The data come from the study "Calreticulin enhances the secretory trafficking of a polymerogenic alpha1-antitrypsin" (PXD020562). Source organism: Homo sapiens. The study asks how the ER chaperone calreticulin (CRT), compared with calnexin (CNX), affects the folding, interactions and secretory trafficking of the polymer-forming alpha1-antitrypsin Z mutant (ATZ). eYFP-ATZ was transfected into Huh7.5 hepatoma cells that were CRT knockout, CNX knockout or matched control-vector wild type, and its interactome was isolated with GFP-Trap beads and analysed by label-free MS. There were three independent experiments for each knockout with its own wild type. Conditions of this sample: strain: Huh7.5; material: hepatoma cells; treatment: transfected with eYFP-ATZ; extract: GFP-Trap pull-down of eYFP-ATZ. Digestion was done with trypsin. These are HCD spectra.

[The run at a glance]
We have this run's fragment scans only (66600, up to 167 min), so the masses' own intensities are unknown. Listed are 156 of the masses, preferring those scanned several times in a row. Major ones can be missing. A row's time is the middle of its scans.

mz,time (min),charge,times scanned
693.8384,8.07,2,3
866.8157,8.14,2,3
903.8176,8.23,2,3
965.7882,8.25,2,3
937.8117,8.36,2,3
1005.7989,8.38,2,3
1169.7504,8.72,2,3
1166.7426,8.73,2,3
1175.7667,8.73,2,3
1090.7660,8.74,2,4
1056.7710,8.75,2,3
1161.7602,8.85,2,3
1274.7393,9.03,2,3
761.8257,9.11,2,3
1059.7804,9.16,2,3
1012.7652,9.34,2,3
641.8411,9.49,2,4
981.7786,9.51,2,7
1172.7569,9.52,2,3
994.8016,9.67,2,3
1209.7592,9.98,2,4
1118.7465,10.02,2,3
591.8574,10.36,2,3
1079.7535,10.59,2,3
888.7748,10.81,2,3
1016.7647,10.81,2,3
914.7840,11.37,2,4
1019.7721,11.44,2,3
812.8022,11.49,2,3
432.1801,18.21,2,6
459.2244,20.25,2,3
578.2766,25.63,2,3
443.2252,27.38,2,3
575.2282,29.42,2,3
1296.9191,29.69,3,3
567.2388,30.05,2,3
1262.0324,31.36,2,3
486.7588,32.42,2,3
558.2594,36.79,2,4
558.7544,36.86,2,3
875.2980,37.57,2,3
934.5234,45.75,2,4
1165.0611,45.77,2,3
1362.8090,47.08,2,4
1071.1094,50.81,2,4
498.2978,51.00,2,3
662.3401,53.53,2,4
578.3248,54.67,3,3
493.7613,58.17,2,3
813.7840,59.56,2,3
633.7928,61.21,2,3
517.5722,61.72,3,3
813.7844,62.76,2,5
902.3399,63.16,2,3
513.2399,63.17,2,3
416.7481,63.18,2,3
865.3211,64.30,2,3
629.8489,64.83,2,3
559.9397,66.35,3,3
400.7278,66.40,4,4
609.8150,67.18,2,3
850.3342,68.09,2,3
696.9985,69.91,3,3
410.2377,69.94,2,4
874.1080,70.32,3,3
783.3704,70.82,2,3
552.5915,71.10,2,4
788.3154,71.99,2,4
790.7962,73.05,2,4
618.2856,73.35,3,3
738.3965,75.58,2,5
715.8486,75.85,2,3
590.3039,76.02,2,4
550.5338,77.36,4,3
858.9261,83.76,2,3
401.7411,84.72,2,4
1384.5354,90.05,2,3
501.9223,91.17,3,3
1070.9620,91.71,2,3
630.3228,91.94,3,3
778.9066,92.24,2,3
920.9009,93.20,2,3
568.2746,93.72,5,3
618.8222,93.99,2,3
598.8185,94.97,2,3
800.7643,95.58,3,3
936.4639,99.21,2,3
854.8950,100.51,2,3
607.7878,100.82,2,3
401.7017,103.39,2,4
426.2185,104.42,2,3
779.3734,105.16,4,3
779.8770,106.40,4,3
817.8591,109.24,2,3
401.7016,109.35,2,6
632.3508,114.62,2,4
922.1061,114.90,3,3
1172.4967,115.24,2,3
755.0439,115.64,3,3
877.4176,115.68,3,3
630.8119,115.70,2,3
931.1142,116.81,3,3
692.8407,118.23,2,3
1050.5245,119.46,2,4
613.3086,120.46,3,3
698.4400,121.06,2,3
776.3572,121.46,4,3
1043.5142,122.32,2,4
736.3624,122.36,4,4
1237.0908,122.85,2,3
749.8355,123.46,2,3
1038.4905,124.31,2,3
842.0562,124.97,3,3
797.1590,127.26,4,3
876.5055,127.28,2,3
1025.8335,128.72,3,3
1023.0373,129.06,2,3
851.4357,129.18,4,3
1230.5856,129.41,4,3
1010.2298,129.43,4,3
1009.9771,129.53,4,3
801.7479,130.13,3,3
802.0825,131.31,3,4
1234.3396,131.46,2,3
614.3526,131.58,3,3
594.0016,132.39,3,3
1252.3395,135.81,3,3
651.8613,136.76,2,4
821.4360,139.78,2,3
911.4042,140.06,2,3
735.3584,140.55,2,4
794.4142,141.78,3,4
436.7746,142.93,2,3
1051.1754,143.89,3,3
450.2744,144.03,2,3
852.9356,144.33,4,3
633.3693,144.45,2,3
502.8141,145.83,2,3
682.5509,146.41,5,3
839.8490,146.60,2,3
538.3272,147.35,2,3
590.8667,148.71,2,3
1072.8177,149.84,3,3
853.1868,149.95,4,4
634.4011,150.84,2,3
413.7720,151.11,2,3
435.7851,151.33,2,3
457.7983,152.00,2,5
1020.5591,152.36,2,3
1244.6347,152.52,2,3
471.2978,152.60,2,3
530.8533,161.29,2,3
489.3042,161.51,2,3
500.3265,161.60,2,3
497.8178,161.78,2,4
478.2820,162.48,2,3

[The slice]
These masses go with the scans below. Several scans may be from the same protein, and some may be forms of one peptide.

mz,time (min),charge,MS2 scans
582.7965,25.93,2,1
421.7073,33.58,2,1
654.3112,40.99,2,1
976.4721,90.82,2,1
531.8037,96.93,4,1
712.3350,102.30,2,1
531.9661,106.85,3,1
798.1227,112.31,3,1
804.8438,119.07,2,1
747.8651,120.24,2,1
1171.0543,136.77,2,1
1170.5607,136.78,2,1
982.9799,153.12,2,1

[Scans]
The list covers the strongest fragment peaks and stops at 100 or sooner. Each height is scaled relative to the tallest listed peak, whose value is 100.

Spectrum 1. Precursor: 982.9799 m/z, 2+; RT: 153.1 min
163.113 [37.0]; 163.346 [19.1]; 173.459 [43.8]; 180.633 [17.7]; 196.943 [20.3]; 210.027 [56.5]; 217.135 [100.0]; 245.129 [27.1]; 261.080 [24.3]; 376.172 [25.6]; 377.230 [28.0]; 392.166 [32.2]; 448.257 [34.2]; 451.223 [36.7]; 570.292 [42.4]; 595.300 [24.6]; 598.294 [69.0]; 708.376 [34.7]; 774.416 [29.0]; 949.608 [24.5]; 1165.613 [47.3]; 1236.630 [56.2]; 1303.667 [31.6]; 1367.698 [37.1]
Fragment matches: internal PFM (376.172); y3 (377.230); y4 (448.257); b4 (451.223); y5 (595.300); b5 (598.294); y6 (708.376); y10 (1165.613); y11 (1236.630); y12 (1367.698)
Possible identities:
  (-17.03)-QELPFMATENIIM(+15.99)AMVK [good]
Source protein: Adenylosuccinate lyase (ADSL, P30566)

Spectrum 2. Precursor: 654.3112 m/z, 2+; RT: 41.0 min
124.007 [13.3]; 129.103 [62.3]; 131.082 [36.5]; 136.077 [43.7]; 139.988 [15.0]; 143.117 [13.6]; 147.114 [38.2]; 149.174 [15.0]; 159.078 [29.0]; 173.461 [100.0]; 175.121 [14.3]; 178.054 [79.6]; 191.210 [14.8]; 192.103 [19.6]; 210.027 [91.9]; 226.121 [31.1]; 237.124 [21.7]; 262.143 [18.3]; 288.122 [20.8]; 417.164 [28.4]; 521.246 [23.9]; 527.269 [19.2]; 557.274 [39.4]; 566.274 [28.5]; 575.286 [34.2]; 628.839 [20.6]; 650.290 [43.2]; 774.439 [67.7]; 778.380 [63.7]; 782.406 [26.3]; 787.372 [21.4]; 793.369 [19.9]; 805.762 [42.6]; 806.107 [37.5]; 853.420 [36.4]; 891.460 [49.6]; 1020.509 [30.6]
Fragment matches: y1-18 (129.103); a2 (131.082); y1 (147.114); b2 (159.078); y2 (262.143); b3 (288.122); b4 (417.164); y4 (521.246); y9-18(2+) (566.274); y9(2+) (575.286); y5 (650.290); y6 (778.380); y7 (891.460); y8 (1020.509)
Possible identities:
  SAEELKEMQDK [firm]
Source protein: Structural maintenance of chromosomes protein 2 (SMC2, O95347)

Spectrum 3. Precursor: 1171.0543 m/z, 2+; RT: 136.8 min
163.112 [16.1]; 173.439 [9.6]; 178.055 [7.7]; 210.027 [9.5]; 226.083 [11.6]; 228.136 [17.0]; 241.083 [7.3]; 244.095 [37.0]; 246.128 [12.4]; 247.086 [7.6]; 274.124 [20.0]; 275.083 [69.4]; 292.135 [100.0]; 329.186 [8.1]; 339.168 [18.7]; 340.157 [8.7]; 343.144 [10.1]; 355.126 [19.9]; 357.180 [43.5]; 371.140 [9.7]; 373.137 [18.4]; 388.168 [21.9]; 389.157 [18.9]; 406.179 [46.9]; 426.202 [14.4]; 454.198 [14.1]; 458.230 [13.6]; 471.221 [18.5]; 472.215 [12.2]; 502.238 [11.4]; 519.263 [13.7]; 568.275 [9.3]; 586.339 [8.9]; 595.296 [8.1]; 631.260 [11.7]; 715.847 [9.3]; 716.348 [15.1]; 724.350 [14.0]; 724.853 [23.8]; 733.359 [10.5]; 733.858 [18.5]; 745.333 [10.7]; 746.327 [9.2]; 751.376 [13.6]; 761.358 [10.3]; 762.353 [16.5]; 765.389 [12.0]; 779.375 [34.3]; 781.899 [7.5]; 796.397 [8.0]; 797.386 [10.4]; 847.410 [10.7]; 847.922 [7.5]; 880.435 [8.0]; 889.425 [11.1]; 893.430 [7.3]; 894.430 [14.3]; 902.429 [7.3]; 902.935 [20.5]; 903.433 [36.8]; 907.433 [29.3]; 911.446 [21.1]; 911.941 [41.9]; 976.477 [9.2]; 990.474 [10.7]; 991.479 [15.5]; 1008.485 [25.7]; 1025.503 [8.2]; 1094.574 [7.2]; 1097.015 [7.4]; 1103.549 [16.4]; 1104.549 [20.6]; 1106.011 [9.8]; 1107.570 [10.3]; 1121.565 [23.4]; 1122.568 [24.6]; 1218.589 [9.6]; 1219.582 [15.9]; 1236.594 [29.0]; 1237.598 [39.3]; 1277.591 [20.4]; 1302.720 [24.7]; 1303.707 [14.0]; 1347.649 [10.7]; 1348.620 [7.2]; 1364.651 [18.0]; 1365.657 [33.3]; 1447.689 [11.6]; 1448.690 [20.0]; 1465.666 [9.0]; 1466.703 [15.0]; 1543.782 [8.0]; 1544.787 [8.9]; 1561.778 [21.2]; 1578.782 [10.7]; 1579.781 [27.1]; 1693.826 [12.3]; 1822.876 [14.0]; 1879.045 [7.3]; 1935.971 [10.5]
Fragment matches: internal EN-18 (226.083); internal LN (228.136); b2-18 (241.083); internal EN (244.095); internal NC(+57.02)-28 (247.086); y2-18 (274.124); internal NC(+57.02) (275.083); y2 (292.135); internal TLN (329.186); internal LNE-18 (339.168); b3-18 (355.126); internal LNE (357.180); b3 (373.137); y3-18 (388.168); y3-17 (389.157); y3 (406.179); b4-18 (454.198); internal QTLD (458.230); internal NELN (471.221); b4 (472.215); y4-17 (502.238); y4 (519.263); b13-18(2+) (724.853); b13(2+) (733.858); y6-17 (745.333); a7 (751.376); b7-18 (761.358); y6 (762.353); b7 (779.375); b15(2+) (847.410); b8-18 (889.425); b16-18(2+) (902.935); b16-17(2+) (903.433); b8 (907.433); b16(2+) (911.941); y8 (976.477); b9-18 (990.474); b9 (1008.485); b18(2+) (1025.503); b19-17(2+) (1097.015); b10-18 (1103.549); b10-17 (1104.549); b10 (1121.565); b10 isotope (1122.568); b11-18 (1218.589); b11-17 (1219.582); b11 (1236.594); b11 isotope (1237.598); b12-18 (1347.649); b12-17 (1348.620); b12 (1365.657); b13-18 (1448.690); b13 (1466.703); b14-18 (1561.778); b14 (1579.781); b15 (1693.826); b16 (1822.876); b17 (1935.971)
Possible identities:
  EENVGLHQTLDQ(+0.98)TLNELNC(+57.02)I [good]
Source protein: Tropomyosin alpha-4 chain (TPM4, P67936)

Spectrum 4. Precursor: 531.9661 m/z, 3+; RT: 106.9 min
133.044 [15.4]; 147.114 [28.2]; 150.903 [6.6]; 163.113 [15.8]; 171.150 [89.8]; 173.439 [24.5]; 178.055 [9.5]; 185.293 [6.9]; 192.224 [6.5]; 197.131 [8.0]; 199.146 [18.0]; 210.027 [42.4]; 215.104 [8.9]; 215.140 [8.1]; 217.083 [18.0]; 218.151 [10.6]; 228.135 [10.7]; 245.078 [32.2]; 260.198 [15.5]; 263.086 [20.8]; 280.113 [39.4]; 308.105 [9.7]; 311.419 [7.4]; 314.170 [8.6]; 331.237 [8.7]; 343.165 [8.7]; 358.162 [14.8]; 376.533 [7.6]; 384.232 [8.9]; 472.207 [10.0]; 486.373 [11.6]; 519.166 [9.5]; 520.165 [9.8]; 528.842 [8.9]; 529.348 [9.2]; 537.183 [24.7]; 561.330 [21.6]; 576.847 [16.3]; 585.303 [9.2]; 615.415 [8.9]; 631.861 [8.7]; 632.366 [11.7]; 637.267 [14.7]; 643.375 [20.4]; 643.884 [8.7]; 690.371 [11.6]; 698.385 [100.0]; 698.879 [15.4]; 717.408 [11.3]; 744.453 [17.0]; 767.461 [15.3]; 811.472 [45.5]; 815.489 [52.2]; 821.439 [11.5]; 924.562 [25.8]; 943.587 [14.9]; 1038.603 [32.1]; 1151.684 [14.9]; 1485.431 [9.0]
Fragment matches: y1 (147.114); a2 (171.150); b2 (199.146); y2 (218.151); b3 (314.170); y3 (331.237); internal DEL (358.162); internal DELN (472.207); y5 (561.330); y11-18(2+) (631.861); y11-17(2+) (632.366); y6 (698.385); y7 (811.472); y8 (924.562); y9 (1038.603); y10 (1151.684)
Possible identities:
  VVDELNLLHTELAK [firm]
Source protein: DCC-interacting protein 13-beta (APPL2, Q8NEU8)

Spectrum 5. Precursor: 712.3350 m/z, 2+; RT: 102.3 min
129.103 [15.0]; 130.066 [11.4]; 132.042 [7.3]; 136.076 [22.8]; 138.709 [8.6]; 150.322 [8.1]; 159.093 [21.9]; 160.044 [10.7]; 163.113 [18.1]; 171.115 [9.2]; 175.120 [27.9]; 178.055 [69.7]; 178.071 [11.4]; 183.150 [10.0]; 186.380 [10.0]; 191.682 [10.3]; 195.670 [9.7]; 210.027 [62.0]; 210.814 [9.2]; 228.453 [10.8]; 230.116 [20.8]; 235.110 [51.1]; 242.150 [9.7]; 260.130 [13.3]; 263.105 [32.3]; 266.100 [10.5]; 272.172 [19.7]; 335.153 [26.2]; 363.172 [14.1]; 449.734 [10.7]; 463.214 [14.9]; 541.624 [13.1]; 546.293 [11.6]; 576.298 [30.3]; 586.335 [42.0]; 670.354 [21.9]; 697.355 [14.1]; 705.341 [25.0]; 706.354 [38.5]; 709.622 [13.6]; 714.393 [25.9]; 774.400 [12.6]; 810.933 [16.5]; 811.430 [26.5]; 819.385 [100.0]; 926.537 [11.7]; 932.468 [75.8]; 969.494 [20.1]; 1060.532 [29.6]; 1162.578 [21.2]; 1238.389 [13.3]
Fragment matches: y1 (175.120); a2 (235.110); b2 (263.105); y2 (335.153); y3 (463.214); y4 (576.298); y5 (705.341); y6 (819.385); y7 (932.468); y8 (1060.532)
Possible identities:
  DFTQLNELQC(+57.02)R [firm]
Source protein: Glutathione peroxidase 2 (GPX2, P18283)

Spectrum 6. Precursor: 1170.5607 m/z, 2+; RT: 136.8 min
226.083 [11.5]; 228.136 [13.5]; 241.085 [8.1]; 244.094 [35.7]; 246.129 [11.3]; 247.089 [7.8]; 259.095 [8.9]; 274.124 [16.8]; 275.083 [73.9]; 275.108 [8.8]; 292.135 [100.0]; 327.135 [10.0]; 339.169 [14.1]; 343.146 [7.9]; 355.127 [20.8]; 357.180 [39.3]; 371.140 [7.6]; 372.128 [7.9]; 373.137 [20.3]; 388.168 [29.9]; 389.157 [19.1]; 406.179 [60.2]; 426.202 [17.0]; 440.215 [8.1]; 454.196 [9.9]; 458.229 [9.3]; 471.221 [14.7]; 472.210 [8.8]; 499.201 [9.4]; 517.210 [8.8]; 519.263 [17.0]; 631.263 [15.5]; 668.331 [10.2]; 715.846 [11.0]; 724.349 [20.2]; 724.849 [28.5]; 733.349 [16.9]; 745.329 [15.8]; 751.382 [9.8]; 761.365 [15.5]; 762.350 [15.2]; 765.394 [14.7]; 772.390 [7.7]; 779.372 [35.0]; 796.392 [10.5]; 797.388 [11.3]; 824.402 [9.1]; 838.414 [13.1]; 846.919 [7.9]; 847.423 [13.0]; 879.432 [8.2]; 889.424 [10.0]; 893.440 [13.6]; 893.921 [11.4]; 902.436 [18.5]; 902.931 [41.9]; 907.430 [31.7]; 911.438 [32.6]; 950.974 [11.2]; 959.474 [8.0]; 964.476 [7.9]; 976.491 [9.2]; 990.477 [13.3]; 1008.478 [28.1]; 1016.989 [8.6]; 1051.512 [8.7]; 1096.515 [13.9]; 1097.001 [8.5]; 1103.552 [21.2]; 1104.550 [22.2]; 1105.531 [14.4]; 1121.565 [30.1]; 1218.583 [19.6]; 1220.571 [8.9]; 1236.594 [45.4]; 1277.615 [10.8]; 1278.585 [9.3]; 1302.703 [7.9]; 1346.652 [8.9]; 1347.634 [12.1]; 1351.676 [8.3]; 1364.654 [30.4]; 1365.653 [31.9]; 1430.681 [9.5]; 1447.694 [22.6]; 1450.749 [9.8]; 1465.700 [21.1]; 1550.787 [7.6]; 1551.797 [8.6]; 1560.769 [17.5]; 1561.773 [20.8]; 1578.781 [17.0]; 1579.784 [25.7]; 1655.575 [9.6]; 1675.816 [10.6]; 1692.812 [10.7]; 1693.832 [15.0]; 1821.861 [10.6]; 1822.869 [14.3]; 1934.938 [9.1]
Compared with scan 3, the neutral mass is about 0.99 Da lighter. Shared peaks include that scan's b9, b10, b11, y2, y3, y4, y6 and y8. Moved by the same mass, divided by the ion's charge: scan 3's b12 to 1364.654, b13 to 1465.700, b13(2+) to 733.349, b14 to 1578.781, b15 to 1692.812.
Fragment matches: internal EN-18 (226.083); internal LN (228.136); b2-18 (241.085); internal EN (244.094); internal NC(+57.02)-28 (247.089); b2 (259.095); y2-18 (274.124); internal NC(+57.02) (275.083); y2 (292.135); b3-18 (355.127); internal LDQ (357.180); b3 (373.137); y3-18 (388.168); y3-17 (389.157); y3 (406.179); b4-18 (454.196); internal QTLD (458.229); internal NELN (471.221); b4 (472.210); internal ELNC(+57.02) (517.210); y4 (519.263); b13-18(2+) (724.349); b13-17(2+) (724.849); b13(2+) (733.349); y6-17 (745.329); a7 (751.382); b7-18 (761.365); y6 (762.350); b7 (779.372); b15-17(2+) (838.414); b15(2+) (846.919); b15(2+) isotope (847.423); a8 (879.432); b8-18 (889.424); b16-18(2+) (902.436); b16-17(2+) (902.931); b8 (907.430); b16(2+) (911.438); b17-17(2+) (959.474); y8 (976.491); b9-18 (990.477); b9 (1008.478); b19-17(2+) (1096.515); b10-18 (1103.552); y9 (1104.550); b10 (1121.565); b11-18 (1218.583); b11 (1236.594); b12-18 (1346.652); b12-17 (1347.634); b12 (1364.654); b12 isotope (1365.653); b13-18 (1447.694); b13 (1465.700); a14 (1550.787); a14 isotope (1551.797); b14-18 (1560.769); y13 (1561.773); b14 (1578.781); b14 isotope (1579.784); b15-17 (1675.816); b15 (1692.812); b16 (1821.861); b16 isotope (1822.869); b17 (1934.938)
Possible identities:
  EENVGLHQTLDQTLNELNC(+57.02)I [firm]
Source protein: Tropomyosin alpha-4 chain (TPM4, P67936)

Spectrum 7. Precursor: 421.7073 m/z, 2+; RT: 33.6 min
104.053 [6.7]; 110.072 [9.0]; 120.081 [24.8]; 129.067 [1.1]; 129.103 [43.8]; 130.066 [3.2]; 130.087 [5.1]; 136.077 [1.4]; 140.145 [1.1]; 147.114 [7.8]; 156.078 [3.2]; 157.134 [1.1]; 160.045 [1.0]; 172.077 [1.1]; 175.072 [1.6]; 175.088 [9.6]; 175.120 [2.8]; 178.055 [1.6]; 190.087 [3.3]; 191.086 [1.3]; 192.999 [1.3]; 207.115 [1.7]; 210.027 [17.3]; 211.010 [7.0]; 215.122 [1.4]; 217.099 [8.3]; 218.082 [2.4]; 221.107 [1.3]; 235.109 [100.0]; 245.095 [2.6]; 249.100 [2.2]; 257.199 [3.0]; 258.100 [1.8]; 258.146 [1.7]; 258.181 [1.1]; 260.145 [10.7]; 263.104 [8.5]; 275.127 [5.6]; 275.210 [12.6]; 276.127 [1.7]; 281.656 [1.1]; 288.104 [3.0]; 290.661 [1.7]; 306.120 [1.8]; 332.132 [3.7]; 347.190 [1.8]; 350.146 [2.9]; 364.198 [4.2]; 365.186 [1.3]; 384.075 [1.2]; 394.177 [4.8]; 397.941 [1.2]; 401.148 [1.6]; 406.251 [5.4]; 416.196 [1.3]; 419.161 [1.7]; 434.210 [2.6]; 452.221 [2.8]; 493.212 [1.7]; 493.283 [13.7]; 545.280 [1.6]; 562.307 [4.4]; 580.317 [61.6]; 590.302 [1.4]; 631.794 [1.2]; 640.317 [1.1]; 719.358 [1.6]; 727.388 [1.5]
Fragment matches: imm M (104.053); imm F (120.081); y1-18 (129.103); y1-17 (130.087); y1 (147.114); internal SS (175.072); a2 (235.109); b2-18 (245.095); y2-18 (257.199); y2-17 (258.181); internal MK (260.145); b2 (263.104); y2 (275.210); y5-18(2+) (281.656); y5(2+) (290.661); y6(2+) (364.198); y3 (406.251); b4-18 (419.161); internal SSMK (434.210); y4 (493.283); y5-18 (562.307); y5 (580.317); y6 (727.388)
Possible identities:
  DFSSMKK [firm]
Source protein: Large ribosomal subunit protein uL3 (RPL3, P39023)

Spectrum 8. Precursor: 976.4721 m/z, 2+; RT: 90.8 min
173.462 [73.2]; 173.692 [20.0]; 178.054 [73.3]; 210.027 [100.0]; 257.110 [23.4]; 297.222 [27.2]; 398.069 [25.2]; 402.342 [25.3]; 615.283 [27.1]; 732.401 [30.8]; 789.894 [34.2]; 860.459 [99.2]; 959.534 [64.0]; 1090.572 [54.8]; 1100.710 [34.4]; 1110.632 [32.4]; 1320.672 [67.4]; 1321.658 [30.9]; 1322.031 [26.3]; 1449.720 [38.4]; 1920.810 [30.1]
Fragment matches: y6 (732.401); y7 (860.459); y8 (959.534); y9 (1090.572); y11 (1320.672); y12 (1449.720)
Possible identities:
  SLTNSETEMVQQTQSLR [good]
Source protein: Tripartite motif-containing protein 5 (TRIM5, Q9C035)

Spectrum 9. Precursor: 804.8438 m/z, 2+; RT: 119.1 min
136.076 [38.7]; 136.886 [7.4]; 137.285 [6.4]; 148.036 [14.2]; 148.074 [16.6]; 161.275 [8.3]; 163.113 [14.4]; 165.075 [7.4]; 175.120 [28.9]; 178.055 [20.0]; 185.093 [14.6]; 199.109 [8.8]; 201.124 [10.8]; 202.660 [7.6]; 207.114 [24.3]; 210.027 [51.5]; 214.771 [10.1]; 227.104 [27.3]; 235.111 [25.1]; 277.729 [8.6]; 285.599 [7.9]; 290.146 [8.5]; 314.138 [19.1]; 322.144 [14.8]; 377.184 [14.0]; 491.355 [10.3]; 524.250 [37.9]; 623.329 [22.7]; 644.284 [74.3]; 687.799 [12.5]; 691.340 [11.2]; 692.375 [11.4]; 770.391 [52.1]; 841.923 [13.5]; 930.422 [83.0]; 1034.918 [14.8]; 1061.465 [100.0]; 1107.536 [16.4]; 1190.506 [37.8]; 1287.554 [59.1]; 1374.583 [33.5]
Fragment matches: imm Y (136.076); y1 (175.120); internal SP (185.093); internal PE-28 (199.109); a2 (207.114); internal PE (227.104); b2 (235.111); y2 (290.146); internal SPE (314.138); b3 (322.144); y3 (377.184); y4 (524.250); y5 (623.329); y10(2+) (644.284); y11(2+) (687.799); y6 (770.391); y7 (930.422); y8 (1061.465); y9 (1190.506); y10 (1287.554); y11 (1374.583)
Possible identities:
  YASPEMC(+57.02)FVFSDR [firm]
Source protein: Adenylosuccinate lyase (ADSL, P30566)

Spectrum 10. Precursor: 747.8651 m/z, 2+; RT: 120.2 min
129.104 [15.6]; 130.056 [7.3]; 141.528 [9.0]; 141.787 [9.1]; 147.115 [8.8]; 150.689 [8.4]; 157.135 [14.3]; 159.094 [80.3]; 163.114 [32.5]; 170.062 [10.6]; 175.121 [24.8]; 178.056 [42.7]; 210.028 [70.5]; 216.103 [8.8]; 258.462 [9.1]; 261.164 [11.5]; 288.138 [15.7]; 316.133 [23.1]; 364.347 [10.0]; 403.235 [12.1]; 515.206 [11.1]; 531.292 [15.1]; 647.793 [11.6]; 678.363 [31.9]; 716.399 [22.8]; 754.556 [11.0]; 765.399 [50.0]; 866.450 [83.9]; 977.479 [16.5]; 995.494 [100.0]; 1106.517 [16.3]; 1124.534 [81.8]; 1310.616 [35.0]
Fragment matches: a2 (157.135); imm W (159.094); y1 (175.121); internal WE-28 (288.138); internal WE (316.133); y3 (403.235); y4 (531.292); y5 (678.363); y6 (765.399); y7 (866.450); y8-18 (977.479); y8 (995.494); y9-18 (1106.517); y9 (1124.534); y10 (1310.616)
Possible identities:
  ALWEETSFQLDR [firm]
Source protein: Phosphoribosylformylglycinamidine synthase (PFAS, O15067)

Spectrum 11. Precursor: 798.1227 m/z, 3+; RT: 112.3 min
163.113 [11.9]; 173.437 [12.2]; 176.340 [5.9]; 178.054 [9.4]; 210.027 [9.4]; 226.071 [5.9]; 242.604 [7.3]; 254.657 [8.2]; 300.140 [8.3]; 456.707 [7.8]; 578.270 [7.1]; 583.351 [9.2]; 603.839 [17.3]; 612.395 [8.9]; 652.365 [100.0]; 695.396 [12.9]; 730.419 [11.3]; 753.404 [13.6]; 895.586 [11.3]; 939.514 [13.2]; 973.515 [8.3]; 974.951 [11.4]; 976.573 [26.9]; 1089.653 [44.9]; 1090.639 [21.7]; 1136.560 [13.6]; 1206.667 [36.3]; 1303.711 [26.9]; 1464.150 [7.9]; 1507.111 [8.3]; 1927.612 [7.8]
Fragment matches: y11(2+) (603.839); y12(2+) (652.365); b6 (695.396); y6 (753.404); y8 (939.514); b9 (976.573); b10 (1089.653); y11 (1206.667); y12 (1303.711)
Possible identities:
  KPPMLQPLALPPGLSVHQALER [good]
Source protein: Phosphoribosylformylglycinamidine synthase (PFAS, O15067)

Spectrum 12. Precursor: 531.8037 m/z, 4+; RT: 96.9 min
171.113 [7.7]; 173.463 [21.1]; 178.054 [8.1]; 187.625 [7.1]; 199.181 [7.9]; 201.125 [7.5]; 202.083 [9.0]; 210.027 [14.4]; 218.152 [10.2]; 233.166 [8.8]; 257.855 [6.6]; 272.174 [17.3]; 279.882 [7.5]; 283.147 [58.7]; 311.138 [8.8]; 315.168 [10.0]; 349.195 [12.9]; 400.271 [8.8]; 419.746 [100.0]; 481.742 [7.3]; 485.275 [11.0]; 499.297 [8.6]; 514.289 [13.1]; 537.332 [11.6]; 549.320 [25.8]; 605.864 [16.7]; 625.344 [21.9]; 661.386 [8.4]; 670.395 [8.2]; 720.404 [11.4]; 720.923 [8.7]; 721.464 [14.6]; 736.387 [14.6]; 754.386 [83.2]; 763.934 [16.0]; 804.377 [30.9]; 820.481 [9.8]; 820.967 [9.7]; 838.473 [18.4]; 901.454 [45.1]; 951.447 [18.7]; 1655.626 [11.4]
Fragment matches: b2 (171.113); y2 (272.174); y3 (400.271); b5 (485.275); y4 (537.332); y9(2+) (549.320); y10(2+) (605.864); y11-17(2+) (661.386); y12(2+) (720.404); y6 (721.464); y13(2+) (763.934); y14(2+) (820.481)
Possible identities:
  AVSNLLSTQLTFQAIHKPR [firm]
Source protein: cGMP-inhibited 3',5'-cyclic phosphodiesterase 3A (PDE3A, Q14432)

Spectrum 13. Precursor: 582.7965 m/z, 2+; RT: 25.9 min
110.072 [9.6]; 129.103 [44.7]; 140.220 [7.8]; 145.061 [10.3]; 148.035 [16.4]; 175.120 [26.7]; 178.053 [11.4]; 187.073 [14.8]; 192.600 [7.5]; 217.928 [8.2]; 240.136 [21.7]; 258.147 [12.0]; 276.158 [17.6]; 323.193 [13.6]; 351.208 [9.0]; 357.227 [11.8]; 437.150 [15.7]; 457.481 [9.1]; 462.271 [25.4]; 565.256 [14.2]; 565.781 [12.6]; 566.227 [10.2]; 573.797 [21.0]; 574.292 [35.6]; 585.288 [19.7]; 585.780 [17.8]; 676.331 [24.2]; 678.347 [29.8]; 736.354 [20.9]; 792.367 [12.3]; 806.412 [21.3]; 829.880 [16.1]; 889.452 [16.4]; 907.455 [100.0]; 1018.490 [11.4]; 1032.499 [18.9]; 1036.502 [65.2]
Fragment matches: y1 (175.120); b2-18 (240.136); b2 (258.147); y3-18 (357.227); y4 (462.271); prec-18(2+) (573.797); prec-17(2+) (574.292); y6 (678.347); y7 (806.412); y8-18 (889.452); y8 (907.455); y9-18 (1018.490); y9 (1036.502)
Possible identities:
  KETQTDSISR [firm]
Source protein: Protein phosphatase 1 regulatory subunit 12A (PPP1R12A, O14974)

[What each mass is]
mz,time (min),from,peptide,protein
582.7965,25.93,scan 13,KETQTDSISR,PPP1R12A
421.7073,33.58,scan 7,DFSSMKK,RPL3
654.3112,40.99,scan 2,SAEELKEMQDK,SMC2
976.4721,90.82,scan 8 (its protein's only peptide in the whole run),SLTNSETEMVQQTQSLR,TRIM5 (rests on one peptide)
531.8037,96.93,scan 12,AVSNLLSTQLTFQAIHKPR,PDE3A
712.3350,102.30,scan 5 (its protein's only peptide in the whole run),DFTQLNELQC(+57.02)R,GPX2 (rests on one peptide)
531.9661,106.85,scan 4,VVDELNLLHTELAK,APPL2
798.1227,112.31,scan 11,KPPMLQPLALPPGLSVHQALER,PFAS
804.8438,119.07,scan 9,YASPEMC(+57.02)FVFSDR,ADSL
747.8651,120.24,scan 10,ALWEETSFQLDR,PFAS
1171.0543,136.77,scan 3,EENVGLHQTLDQ(+0.98)TLNELNC(+57.02)I,TPM4
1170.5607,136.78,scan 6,EENVGLHQTLDQTLNELNC(+57.02)I,TPM4
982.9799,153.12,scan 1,(-17.03)-QELPFMATENIIM(+15.99)AMVK,ADSL

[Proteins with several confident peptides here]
- Scans 1 and 9: 2 peptides of Adenylosuccinate lyase (ADSL, P30566). These scans cover residues 21-33 and 375-391 of its 484 residues.
- Scans 10 and 11: 2 peptides of Phosphoribosylformylglycinamidine synthase (PFAS, O15067). These scans cover residues 646-667 and 1009-1020 of its 1338 residues.